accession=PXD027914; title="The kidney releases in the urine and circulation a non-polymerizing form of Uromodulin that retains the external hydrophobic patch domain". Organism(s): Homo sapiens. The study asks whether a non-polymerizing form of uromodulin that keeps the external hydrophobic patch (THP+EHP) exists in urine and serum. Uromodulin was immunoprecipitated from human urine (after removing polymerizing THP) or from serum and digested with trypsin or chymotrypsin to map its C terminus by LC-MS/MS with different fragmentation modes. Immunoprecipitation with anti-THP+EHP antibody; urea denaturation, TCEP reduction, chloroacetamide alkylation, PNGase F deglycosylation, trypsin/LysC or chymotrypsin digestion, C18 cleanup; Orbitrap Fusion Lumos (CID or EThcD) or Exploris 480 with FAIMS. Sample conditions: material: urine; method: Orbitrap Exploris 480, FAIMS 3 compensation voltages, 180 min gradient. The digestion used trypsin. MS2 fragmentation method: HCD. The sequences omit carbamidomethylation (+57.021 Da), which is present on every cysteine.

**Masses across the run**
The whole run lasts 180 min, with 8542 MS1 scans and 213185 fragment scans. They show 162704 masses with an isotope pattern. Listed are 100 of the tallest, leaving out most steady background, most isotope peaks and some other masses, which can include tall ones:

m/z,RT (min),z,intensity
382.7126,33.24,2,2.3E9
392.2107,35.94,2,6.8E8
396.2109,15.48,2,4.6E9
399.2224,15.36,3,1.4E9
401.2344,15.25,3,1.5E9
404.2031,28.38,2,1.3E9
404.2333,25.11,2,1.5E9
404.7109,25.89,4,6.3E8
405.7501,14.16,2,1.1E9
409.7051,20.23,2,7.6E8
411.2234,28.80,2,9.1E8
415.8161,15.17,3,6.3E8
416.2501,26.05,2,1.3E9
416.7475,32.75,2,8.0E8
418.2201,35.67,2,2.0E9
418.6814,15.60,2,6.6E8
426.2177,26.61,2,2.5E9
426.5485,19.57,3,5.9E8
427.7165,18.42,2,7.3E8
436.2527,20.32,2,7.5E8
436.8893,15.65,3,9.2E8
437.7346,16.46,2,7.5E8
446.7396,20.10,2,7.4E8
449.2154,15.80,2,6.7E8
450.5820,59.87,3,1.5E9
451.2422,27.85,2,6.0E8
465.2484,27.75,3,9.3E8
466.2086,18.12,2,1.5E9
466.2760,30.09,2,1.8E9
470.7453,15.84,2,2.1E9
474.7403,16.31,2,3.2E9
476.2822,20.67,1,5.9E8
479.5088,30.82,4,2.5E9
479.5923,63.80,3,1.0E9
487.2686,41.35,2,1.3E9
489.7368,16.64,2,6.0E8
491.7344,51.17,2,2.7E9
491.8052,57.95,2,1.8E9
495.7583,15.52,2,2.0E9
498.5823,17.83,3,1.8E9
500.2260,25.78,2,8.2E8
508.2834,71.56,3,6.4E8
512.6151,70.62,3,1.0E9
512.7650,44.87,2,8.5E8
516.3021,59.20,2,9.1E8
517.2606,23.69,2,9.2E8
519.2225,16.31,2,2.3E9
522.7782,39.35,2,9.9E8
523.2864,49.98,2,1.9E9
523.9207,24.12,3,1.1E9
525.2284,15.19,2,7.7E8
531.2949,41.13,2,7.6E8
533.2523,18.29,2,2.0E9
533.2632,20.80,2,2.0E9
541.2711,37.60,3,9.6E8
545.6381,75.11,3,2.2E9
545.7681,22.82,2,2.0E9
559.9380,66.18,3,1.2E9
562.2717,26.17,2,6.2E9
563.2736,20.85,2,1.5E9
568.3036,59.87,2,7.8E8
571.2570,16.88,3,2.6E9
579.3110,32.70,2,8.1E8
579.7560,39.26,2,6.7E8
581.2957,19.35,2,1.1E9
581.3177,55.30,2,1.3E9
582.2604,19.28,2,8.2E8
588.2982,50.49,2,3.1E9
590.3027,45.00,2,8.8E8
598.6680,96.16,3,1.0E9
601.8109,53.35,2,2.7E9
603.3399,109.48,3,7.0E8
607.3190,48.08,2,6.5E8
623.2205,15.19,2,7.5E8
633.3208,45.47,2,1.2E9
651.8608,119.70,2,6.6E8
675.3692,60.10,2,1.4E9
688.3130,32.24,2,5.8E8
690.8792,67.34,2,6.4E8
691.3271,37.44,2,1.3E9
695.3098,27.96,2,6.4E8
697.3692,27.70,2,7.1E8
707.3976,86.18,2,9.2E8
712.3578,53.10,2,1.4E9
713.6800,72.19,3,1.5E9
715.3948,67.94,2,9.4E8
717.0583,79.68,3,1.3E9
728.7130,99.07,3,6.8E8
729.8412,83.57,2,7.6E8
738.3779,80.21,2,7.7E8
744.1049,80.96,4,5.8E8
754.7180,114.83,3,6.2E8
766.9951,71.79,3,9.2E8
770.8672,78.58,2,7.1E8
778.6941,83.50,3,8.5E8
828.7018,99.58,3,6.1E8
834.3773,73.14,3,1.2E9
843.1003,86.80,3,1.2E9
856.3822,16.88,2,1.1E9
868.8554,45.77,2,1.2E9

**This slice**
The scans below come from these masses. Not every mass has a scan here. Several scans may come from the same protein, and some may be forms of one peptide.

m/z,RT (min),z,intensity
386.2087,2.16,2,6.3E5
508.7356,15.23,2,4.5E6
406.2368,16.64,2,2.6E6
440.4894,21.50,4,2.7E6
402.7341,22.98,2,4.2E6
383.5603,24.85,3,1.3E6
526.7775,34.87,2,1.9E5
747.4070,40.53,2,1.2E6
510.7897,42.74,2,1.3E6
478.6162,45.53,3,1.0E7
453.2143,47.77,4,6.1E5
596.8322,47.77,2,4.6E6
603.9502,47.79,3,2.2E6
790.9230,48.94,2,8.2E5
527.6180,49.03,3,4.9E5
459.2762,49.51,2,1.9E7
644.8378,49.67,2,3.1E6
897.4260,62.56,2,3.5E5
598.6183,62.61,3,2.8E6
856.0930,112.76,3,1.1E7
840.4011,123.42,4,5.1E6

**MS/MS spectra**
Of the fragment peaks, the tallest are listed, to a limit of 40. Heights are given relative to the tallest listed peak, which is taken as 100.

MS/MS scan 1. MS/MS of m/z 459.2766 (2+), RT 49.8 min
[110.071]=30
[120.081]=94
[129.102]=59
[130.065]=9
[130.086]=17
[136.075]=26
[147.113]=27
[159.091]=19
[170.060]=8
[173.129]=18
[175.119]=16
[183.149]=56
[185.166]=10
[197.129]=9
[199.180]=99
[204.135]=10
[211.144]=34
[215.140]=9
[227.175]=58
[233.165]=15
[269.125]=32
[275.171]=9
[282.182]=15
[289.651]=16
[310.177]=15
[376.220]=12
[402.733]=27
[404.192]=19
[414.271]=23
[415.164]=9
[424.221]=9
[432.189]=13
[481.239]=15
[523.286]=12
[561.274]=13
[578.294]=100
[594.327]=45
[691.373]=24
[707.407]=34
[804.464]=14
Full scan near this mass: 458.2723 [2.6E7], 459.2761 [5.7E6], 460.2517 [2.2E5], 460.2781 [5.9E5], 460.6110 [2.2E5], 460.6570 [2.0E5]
Match: LLIPGNYK
Match confidence: 0.99
Protein: Carboxypeptidase E (CPE, P16870)
Explained peaks:
147.113,y1
310.177,y2
424.221,y3
481.239,y4
578.294,y5
289.651,y5(2+)
691.373,y6
804.464,y7
402.733,y7(2+)
227.175,b2
129.102,y1-18
130.086,y1-17
561.274,y5-17
199.180,a2
183.149,int. IP-28
211.144,int. IP
269.125,int. PGN
432.189,int. PGNY
136.075,Y immonium

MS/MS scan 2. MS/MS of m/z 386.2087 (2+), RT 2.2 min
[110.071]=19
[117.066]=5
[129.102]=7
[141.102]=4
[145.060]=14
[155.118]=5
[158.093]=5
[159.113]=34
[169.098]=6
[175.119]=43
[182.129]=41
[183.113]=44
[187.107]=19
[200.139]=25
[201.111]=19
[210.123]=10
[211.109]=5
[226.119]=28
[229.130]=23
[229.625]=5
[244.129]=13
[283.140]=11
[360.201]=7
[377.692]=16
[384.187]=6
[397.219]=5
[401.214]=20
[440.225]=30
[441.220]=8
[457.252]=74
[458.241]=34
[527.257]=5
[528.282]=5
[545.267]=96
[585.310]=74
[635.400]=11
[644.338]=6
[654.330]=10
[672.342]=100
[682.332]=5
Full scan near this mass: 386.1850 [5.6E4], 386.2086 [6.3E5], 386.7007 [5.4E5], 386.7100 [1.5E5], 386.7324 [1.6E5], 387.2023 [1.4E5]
Match: VSGAPGQR
Match confidence: 0.99
Protein: Immunoglobulin lambda variable 1-40 (IGLV1-40, P01703) (or a close relative)
Explained peaks:
175.119,y1
360.201,y3
457.252,y4
229.130,y4(2+)
585.310,y6
672.342,y7
187.107,b2
244.129,b3
158.093,y1-17
440.225,y4-17
654.330,y7-18
169.098,b2-18
226.119,b3-18
159.113,a2
377.692,prec-17(2+)
117.066,int. SG-28
145.060,int. SG
283.140,int. PGQ

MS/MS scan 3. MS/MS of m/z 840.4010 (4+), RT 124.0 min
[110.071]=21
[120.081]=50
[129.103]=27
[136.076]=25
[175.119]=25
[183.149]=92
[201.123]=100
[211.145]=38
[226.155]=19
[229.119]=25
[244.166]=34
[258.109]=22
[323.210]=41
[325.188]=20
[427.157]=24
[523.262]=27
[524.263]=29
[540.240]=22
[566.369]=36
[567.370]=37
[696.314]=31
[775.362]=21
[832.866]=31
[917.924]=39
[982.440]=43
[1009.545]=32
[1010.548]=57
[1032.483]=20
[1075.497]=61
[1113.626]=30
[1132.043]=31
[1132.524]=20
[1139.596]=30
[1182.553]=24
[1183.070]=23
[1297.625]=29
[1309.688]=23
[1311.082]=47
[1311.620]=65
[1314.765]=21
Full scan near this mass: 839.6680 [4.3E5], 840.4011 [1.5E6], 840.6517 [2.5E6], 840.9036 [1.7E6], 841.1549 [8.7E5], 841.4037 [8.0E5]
Match: DLQGN(+0.98)PIANATISVEGIDHDVTSAKDGDYWR
Match confidence: 0.40
Close rivals: DLQGNPIAN(+0.98)ATISVEGIDHDVTSAKDGDYWR (0.40); DLQ(+0.98)GNPIANATISVEGIDHDVTSAKDGDYWR (0.10)
Protein: Carboxypeptidase E (CPE, P16870)
Explained peaks under the best match:
175.119,y1
524.263,y3
696.314,y5
1297.625,y11
775.362,y13(2+)
832.866,y14(2+)
917.924,y16(2+)
982.440,y17(2+)
1075.497,y19(2+)
1132.043,y20(2+)
1182.553,y21(2+)
229.119,b2
201.123,a2
183.149,int. PI-28
211.145,int. PI
110.071,H immonium
136.076,Y immonium

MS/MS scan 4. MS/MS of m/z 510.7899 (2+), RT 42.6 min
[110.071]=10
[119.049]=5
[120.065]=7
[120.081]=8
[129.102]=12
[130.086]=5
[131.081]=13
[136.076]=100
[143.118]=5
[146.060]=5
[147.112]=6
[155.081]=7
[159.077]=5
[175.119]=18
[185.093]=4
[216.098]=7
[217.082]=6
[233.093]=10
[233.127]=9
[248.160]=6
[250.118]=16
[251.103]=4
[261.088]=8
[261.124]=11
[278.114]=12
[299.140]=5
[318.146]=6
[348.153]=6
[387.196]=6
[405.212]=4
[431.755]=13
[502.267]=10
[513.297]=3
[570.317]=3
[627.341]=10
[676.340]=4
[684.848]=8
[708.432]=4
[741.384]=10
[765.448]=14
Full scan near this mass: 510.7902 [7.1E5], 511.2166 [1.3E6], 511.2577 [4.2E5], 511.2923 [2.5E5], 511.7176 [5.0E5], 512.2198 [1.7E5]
Match: SAPGYLAITK
Match confidence: 0.99
Protein: Carboxypeptidase E (CPE, P16870)
Explained peaks:
147.112,y1
248.160,y2
708.432,y6
765.448,y7
431.755,y8(2+)
159.077,b2
129.102,y1-18
130.086,y1-17
131.081,a2
155.081,int. PG
318.146,int. PGY
405.212,int. GYLA
502.267,int. PGYLA
136.076,Y immonium

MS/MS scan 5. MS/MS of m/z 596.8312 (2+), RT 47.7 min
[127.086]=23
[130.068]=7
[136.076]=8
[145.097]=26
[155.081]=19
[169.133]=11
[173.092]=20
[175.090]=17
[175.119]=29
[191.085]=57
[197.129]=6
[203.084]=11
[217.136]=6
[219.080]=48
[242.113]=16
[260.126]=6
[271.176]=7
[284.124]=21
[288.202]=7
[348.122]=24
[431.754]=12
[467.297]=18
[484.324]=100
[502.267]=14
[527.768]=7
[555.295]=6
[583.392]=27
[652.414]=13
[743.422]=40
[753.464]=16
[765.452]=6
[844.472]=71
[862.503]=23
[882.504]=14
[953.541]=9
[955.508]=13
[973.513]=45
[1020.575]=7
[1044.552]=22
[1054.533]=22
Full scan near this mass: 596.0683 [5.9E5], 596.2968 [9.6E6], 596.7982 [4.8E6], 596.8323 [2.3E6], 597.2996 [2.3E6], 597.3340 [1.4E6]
Match: TASAPGYLAITK
Match confidence: 0.70
Protein: Carboxypeptidase E (CPE, P16870), if the peptide is right
Explained peaks:
765.452,y7
862.503,y8
431.754,y8(2+)
1020.575,y10
173.092,b2
260.126,b3
155.081,b2-18
242.113,b3-18
145.097,a2
136.076,Y immonium

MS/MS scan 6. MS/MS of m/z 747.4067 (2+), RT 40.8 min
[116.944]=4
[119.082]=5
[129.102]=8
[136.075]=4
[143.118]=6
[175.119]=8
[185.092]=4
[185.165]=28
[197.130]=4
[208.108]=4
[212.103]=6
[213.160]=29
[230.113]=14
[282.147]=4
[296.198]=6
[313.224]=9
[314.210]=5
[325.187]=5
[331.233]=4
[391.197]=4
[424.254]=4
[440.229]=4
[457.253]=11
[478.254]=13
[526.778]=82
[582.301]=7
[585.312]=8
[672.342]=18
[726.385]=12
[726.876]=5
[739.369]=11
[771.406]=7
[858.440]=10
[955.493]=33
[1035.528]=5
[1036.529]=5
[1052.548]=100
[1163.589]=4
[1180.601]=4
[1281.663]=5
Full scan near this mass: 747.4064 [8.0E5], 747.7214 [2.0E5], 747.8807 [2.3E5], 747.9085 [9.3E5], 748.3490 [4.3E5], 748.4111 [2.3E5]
Compared with scan 2, the neutral mass is about 722.40 Da heavier. The peaks in common include that scan's y1, y4, y6 and y7.
Match: VLTQPPSVSGAPGQR
Match confidence: 0.99
Protein: Immunoglobulin lambda variable 1-40 (IGLV1-40, P01703) (or a close relative)
Explained peaks:
175.119,y1
457.253,y4
585.312,y6
672.342,y7
771.406,y8
858.440,y9
955.493,y10
478.254,y10(2+)
1052.548,y11
526.778,y11(2+)
1180.601,y12
1281.663,y13
213.160,b2
314.210,b3
440.229,y4-17
1035.528,y11-17
1163.589,y12-17
582.301,y12-17(2+)
296.198,b3-18
424.254,b4-18
185.165,a2
185.092,int. PS
212.103,int. TQ-18
230.113,int. TQ
282.147,int. PPS
1036.529,y11-17+i

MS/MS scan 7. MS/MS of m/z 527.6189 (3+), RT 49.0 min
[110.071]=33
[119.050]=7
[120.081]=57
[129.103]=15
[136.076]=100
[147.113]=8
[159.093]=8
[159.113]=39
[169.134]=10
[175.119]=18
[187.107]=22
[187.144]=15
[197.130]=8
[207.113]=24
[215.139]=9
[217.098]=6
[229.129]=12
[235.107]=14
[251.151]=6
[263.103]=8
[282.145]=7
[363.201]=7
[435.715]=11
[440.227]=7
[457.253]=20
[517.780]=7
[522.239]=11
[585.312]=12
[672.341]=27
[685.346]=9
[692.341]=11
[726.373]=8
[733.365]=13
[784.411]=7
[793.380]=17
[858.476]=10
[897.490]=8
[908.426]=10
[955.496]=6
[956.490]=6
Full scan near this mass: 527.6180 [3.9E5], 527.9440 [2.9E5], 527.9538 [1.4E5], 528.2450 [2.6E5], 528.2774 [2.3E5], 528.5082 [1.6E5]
Relative to scan 6, this peptide measures about 87.04 Da heavier. Recurring here: that scan's y1, y4, y6, y7 and y10.
Match: SVLTQPPSVSGAPGQR
Match confidence: 0.90
Protein: Immunoglobulin lambda variable 1-40 (IGLV1-40, P01703) (or a close relative)
Explained peaks:
175.119,y1
457.253,y4
229.129,y4(2+)
585.312,y6
672.341,y7
955.496,y10
187.107,b2
440.227,y4-17
159.113,a2
282.145,int. PPS

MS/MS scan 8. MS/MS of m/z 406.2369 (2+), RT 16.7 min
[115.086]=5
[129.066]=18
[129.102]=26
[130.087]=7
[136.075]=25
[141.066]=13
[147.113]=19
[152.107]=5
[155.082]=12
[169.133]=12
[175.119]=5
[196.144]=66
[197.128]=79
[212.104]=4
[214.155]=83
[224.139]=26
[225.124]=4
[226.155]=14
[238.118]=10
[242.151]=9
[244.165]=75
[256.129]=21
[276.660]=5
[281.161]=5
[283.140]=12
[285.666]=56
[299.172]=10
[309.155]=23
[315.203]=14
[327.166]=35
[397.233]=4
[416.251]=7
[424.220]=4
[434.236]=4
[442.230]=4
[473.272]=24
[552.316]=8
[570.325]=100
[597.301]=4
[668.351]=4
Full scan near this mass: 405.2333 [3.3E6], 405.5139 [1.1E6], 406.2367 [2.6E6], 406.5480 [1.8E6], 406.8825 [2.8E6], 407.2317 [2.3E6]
Match: QLPGTAPK
Match confidence: 0.99
Protein: Immunoglobulin lambda variable 1-40 (IGLV1-40, P01703) (or a close relative)
Explained peaks:
147.113,y1
244.165,y2
315.203,y3
416.251,y4
473.272,y5
570.325,y6
285.666,y6(2+)
242.151,b2
129.102,y1-18
130.087,y1-17
226.155,y2-18
552.316,y6-18
276.660,y6-18(2+)
224.139,b2-18
225.124,b2-17
214.155,a2
397.233,prec-18(2+)
155.082,int. PG
238.118,int. PGT-18
256.129,int. PGT
327.166,int. PGTA
424.220,int. PGTAP

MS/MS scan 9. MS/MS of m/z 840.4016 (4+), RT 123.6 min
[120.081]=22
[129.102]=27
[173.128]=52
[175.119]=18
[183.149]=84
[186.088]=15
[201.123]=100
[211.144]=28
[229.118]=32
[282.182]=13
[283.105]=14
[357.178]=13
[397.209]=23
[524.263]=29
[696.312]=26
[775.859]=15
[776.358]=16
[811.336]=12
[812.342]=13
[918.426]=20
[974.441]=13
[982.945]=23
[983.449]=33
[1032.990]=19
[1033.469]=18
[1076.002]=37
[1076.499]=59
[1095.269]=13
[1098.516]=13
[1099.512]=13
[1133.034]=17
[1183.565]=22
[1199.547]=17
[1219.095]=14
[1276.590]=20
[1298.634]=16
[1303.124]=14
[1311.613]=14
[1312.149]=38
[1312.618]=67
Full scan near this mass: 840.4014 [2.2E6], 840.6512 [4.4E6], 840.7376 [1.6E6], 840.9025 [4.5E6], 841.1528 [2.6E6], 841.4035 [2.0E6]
Match: no peptide assigned

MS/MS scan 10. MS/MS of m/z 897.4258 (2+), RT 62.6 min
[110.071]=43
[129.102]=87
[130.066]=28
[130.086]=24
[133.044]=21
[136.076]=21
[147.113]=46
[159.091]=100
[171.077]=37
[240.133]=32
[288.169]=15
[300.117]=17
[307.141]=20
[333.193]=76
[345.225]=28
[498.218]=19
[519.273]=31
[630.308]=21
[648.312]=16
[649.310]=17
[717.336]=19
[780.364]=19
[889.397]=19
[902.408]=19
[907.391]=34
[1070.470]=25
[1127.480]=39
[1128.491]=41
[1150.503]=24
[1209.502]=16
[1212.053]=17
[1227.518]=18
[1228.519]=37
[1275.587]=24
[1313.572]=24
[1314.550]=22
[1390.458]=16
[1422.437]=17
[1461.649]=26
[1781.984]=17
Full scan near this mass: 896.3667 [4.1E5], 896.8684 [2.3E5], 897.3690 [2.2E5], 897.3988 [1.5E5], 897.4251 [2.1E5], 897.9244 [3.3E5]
Match: KEEEKEELMEWWK
Match confidence: 0.99
Protein: Carboxypeptidase E (CPE, P16870)
Explained peaks:
147.113,y1
333.193,y2
519.273,y3
648.312,y4
1150.503,y8
902.408,b7
1275.587,b10
1461.649,b11
129.102,y1-18
130.086,y1-17
630.308,y4-18
240.133,b2-18
498.218,b4-18
159.091,W immonium

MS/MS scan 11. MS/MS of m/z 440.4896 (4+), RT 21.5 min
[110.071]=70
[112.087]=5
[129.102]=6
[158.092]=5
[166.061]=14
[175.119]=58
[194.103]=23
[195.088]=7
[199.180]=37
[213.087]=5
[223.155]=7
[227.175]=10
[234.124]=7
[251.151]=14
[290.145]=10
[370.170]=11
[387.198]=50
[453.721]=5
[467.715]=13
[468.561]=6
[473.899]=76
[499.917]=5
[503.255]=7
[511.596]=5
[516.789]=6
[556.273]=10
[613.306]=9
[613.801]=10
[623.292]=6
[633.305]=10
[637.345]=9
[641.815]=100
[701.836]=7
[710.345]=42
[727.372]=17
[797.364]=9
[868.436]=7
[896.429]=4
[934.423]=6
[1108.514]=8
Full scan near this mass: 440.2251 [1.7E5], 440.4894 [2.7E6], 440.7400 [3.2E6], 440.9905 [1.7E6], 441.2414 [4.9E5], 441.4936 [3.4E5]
Match: LLIYGNSNRPSGVPDR picked at isotope +1
Match confidence: 0.85
Protein: Immunoglobulin lambda variable 1-40 (IGLV1-40, P01703)
Explained peaks:
175.119,y1
290.145,y2
387.198,y3
194.103,y3(2+)
727.372,y7
227.175,b2
158.092,y1-17
370.170,y3-17
710.345,y7-17
199.180,a2
112.087,R-17 immonium

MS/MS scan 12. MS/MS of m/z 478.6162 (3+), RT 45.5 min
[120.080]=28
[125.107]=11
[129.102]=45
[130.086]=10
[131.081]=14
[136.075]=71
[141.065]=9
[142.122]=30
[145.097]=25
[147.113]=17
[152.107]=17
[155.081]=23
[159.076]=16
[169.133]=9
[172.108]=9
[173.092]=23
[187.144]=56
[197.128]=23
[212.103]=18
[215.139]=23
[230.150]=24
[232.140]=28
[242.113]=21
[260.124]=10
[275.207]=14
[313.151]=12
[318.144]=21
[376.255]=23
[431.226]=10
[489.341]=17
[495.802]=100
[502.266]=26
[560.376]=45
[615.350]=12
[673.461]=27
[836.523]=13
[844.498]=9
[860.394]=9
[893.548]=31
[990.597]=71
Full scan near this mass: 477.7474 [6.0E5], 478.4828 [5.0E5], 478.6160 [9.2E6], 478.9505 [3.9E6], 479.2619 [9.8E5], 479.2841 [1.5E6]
Match: LTASAPGYLAITKK
Match confidence: 0.99
Protein: Carboxypeptidase E (CPE, P16870)
Explained peaks:
147.113,y1
275.207,y2
376.255,y3
489.341,y4
560.376,y5
673.461,y6
836.523,y7
893.548,y8
990.597,y9
495.802,y9(2+)
215.139,b2
129.102,y1-18
130.086,y1-17
197.128,b2-18
187.144,a2
131.081,int. AS-28
141.065,int. AS-18
145.097,int. TA-28
155.081,int. PG
159.076,int. AS
173.092,int. TA
230.150,int. TK
242.113,int. TAS-18
260.124,int. TAS
313.151,int. SAPG
318.144,int. PGY
431.226,int. PGYL
502.266,int. PGYLA
615.350,int. PGYLAI
136.075,Y immonium

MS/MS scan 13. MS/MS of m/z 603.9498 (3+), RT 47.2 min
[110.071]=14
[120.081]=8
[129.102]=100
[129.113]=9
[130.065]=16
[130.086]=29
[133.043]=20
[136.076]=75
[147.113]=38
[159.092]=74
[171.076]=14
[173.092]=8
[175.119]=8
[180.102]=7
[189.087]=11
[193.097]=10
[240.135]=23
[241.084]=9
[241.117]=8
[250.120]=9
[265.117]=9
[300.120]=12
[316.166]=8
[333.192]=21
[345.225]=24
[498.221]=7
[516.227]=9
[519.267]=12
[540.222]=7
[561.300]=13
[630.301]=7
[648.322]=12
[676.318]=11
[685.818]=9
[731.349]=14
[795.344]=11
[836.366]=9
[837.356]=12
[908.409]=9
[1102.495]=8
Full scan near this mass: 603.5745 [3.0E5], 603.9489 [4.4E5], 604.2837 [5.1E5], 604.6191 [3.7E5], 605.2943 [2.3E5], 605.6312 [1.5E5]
Against scan 10, the neutral mass is about 15.99 Da heavier. Shared peaks include that scan's y1, y2, y3 and y4.
Match: KEEEKEELM(+15.99)EWWK
Match confidence: 0.99
Protein: Carboxypeptidase E (CPE, P16870)
Explained peaks:
147.113,y1
333.192,y2
519.267,y3
648.322,y4
795.344,y5
516.227,b4
129.102,y1-18
130.086,y1-17
316.166,y2-17
630.301,y4-18
731.349,y5-64
240.135,b2-18
241.117,b2-17
498.221,b4-18
159.092,W immonium

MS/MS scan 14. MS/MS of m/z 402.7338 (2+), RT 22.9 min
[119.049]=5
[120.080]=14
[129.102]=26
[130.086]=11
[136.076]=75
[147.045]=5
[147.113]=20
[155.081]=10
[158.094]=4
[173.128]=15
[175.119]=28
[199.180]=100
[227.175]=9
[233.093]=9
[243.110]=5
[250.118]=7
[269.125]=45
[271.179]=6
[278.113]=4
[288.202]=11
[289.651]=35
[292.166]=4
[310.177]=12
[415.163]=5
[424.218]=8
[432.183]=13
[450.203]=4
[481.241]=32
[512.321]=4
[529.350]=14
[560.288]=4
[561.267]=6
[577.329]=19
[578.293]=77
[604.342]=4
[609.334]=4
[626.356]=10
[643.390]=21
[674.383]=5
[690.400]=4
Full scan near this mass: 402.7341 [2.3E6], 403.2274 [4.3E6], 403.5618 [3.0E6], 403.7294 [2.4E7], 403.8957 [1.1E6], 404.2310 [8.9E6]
Relative to scan 1, the neutral mass is about 113.09 Da lighter. Recurring here: that scan's b2, y1, y2, y3, y4, y5 and y5(2+).
Match: LIPGNYK
Match confidence: 0.99
Protein: Carboxypeptidase E (CPE, P16870)
Explained peaks:
147.113,y1
310.177,y2
424.218,y3
481.241,y4
578.293,y5
289.651,y5(2+)
227.175,b2
129.102,y1-18
130.086,y1-17
292.166,y2-18
561.267,y5-17
199.180,a2
155.081,int. PG
250.118,int. NY-28
269.125,int. PGN
278.113,int. NY
136.076,Y immonium

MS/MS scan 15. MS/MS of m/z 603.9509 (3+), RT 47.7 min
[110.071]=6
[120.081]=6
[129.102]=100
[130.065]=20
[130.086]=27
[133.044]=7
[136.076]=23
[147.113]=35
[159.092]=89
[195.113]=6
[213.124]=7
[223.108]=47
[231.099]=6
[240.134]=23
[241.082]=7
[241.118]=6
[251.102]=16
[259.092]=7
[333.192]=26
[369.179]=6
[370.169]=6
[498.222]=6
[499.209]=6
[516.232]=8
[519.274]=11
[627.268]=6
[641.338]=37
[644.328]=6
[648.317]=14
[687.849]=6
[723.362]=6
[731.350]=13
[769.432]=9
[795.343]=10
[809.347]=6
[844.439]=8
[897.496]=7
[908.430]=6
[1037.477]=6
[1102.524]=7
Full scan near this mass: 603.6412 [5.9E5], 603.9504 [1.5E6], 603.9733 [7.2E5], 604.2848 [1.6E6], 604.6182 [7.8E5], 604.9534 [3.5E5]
The same precursor as scan 13. Recurring here: that scan's b4, y1, y2, y3, y4 and y5.
Match: KEEEKEELM(+15.99)EWWK
Match confidence: 0.99
Protein: Carboxypeptidase E (CPE, P16870)
Explained peaks:
147.113,y1
333.192,y2
519.274,y3
648.317,y4
795.343,y5
908.430,y6
1037.477,y7
516.232,b4
644.328,b5
129.102,y1-18
130.086,y1-17
731.350,y5-64
844.439,y6-64
1102.524,y8-64
240.134,b2-18
241.118,b2-17
369.179,b3-18
498.222,b4-18
499.209,b4-17
231.099,int. EE-28
241.082,int. EE-18
259.092,int. EE
159.092,W immonium

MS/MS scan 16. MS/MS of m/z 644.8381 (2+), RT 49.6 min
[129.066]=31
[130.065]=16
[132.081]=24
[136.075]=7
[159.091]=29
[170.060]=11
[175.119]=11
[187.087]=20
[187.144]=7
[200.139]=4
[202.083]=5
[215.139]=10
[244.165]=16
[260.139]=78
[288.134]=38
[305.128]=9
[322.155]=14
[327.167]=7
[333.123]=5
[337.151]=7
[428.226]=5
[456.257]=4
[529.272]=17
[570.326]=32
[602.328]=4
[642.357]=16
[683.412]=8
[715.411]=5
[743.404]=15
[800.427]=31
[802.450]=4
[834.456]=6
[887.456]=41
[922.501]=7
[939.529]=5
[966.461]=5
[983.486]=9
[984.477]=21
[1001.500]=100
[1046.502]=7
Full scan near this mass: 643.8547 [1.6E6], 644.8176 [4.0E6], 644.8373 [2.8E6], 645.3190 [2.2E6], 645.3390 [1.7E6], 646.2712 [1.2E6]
Match: WYQQLPGTAPK
Match confidence: 0.90
Protein: Immunoglobulin lambda variable 1-40 (IGLV1-40, P01703) (or a close relative)
Explained peaks:
244.165,y2
570.326,y6
683.412,y7
939.529,y9
922.501,y9-17
322.155,a2
136.075,Y immonium
159.091,W immonium

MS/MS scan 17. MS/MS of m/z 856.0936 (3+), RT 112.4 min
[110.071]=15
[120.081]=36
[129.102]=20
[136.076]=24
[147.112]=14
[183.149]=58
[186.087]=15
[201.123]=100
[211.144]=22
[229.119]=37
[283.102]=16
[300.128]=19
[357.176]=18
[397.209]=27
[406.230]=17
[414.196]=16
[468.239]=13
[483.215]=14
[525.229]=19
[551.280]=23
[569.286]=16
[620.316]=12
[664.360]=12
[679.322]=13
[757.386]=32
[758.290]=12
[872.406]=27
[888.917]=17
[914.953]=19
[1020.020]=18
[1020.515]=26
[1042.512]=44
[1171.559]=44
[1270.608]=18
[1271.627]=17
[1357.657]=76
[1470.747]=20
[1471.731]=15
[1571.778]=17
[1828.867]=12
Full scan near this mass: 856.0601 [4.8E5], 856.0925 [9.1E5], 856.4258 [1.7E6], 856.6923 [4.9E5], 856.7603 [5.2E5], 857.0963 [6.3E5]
Match: DLQGNPIAN(+0.98)ATISVEGIDHDVTSAK
Match confidence: 0.90
Protein: Carboxypeptidase E (CPE, P16870)
Explained peaks:
147.112,y1
406.230,y4
620.316,y6
757.386,y7
872.406,y8
1042.512,y10
1171.559,y11
1270.608,y12
1357.657,y13
679.322,y13(2+)
1470.747,y14
1571.778,y15
1828.867,y18
914.953,y18(2+)
1020.020,y20(2+)
229.119,b2
357.176,b3
414.196,b4
129.102,y1-18
201.123,a2
183.149,int. PI-28
186.087,int. QG
211.144,int. PI
300.128,int. QGN
397.209,int. PIAN(+0.98)
110.071,H immonium
1020.515,y20(2+)+i

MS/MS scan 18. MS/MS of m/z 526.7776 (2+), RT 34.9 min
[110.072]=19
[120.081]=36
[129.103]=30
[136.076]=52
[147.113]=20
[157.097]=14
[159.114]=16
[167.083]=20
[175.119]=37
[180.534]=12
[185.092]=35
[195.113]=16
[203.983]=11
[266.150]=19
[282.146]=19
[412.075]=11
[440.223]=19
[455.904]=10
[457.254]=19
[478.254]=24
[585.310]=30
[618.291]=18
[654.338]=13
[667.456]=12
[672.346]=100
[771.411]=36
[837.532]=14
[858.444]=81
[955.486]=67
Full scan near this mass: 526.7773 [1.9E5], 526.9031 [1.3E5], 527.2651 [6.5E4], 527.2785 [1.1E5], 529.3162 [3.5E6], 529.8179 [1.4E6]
Compared with scan 2, this peptide measures about 281.14 Da heavier. Recurring here: scan 2's y1, y4, y6 and y7.
Match: PPSVSGAPGQR
Match confidence: 0.99
Protein: Immunoglobulin lambda variable 1-40 (IGLV1-40, P01703) (or a close relative)
Explained peaks:
175.119,y1
457.254,y4
585.310,y6
672.346,y7
771.411,y8
858.444,y9
955.486,y10
478.254,y10(2+)
195.113,b2
282.146,b3
440.223,y4-17
654.338,y7-18
157.097,int. PS-28
167.083,int. PS-18
185.092,int. PS

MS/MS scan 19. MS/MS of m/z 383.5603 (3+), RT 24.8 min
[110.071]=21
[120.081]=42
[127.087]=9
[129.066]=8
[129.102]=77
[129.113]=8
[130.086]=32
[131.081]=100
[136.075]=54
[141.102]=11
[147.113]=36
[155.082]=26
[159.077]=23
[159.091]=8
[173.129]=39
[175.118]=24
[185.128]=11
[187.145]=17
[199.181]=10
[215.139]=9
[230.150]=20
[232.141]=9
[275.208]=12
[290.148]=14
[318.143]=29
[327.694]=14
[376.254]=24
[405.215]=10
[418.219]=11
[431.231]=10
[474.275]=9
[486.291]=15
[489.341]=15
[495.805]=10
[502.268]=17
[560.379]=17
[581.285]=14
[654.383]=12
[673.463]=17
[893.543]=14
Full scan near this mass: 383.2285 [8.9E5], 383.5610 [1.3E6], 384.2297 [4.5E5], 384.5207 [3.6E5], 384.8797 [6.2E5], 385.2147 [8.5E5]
Relative to scan 4, this peptide measures about 128.09 Da heavier. Recurring here: that scan's b2 and y1. Shifted by that mass, divided by the ion's charge: scan 4's y2 to 376.254 (y3 here), y7 to 893.543 (y8 here), y8(2+) to 495.805 (y9(2+) here).
Match: SAPGYLAITKK
Match confidence: 0.99
Protein: Carboxypeptidase E (CPE, P16870)
Explained peaks:
147.113,y1
275.208,y2
376.254,y3
489.341,y4
560.379,y5
673.463,y6
893.543,y8
495.805,y9(2+)
159.077,b2
129.102,y1-18
130.086,y1-17
131.081,a2
127.087,int. PG-28
155.082,int. PG
185.128,int. LA
187.145,int. IT-28
215.139,int. IT
230.150,int. TK
318.143,int. PGY
405.215,int. GYLA
431.231,int. PGYL
502.268,int. PGYLA
136.075,Y immonium

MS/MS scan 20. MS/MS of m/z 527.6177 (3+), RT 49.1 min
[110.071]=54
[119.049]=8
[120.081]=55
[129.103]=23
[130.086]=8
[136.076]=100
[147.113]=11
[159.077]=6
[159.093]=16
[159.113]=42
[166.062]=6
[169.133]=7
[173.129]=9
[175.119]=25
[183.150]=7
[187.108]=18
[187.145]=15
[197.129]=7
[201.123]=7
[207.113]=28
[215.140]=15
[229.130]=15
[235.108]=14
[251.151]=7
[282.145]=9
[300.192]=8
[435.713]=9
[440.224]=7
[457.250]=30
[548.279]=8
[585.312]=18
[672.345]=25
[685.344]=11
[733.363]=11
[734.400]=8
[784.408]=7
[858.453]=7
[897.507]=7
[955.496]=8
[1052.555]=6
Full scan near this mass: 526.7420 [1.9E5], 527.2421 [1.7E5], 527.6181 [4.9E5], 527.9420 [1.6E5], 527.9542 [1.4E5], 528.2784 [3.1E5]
Same precursor as scan 7 and at about the same time. The peaks in common include scan 7's b2, y1, y4, y4(2+), y6, y7 and y10.
Match: SVLTQPPSVSGAPGQR
Match confidence: 0.99
Protein: Immunoglobulin lambda variable 1-40 (IGLV1-40, P01703) (or a close relative)
Explained peaks:
175.119,y1
457.250,y4
229.130,y4(2+)
585.312,y6
672.345,y7
858.453,y9
955.496,y10
1052.555,y11
187.108,b2
300.192,b3
440.224,y4-17
159.113,a2
282.145,int. PPS

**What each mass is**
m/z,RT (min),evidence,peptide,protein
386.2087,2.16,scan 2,VSGAPGQR,IGLV1-40 (or a close relative)
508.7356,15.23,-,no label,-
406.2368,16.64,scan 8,QLPGTAPK,IGLV1-40 (or a close relative)
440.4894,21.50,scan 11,LLIYGNSNRPSGVPDR picked at isotope +1,IGLV1-40
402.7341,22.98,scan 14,LIPGNYK,CPE
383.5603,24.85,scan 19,SAPGYLAITKK,CPE
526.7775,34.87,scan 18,PPSVSGAPGQR,IGLV1-40 (or a close relative)
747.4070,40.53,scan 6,VLTQPPSVSGAPGQR,IGLV1-40 (or a close relative)
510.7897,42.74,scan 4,SAPGYLAITK,CPE
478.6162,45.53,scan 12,LTASAPGYLAITKK,CPE
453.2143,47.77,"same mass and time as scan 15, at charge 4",KEEEKEELM(+15.99)EWWK,CPE
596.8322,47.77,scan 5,TASAPGYLAITK (uncertain),"CPE, if the peptide is right"
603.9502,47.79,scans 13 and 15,KEEEKEELM(+15.99)EWWK,CPE
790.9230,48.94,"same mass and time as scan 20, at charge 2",SVLTQPPSVSGAPGQR,IGLV1-40 (or a close relative)
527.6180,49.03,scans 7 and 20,SVLTQPPSVSGAPGQR,IGLV1-40 (or a close relative)
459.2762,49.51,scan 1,LLIPGNYK,CPE
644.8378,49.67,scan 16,WYQQLPGTAPK,IGLV1-40 (or a close relative)
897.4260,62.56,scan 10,KEEEKEELMEWWK,CPE
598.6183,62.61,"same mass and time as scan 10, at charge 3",KEEEKEELMEWWK,CPE
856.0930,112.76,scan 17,DLQGNPIAN(+0.98)ATISVEGIDHDVTSAK,CPE
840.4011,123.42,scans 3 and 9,DLQGN(+0.98)PIANATISVEGIDHDVTSAKDGDYWR (uncertain),CPE

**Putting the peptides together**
- Scans 1, 3, 4, 10, 12, 13, 14, 15, 17 and 19: 8 peptides of Carboxypeptidase E (CPE, P16870). These scans cover residues 382-434 and 456-468 of its 476 residues. Scan 5 may belong here too.
- Scans 2, 6, 7, 8, 11, 16, 18 and 20: 7 peptides of Immunoglobulin lambda variable 1-40 (IGLV1-40, P01703). These scans cover residues 21-36 and 56-82 of its 118 residues. 6 of the peptides could also come from a close relative.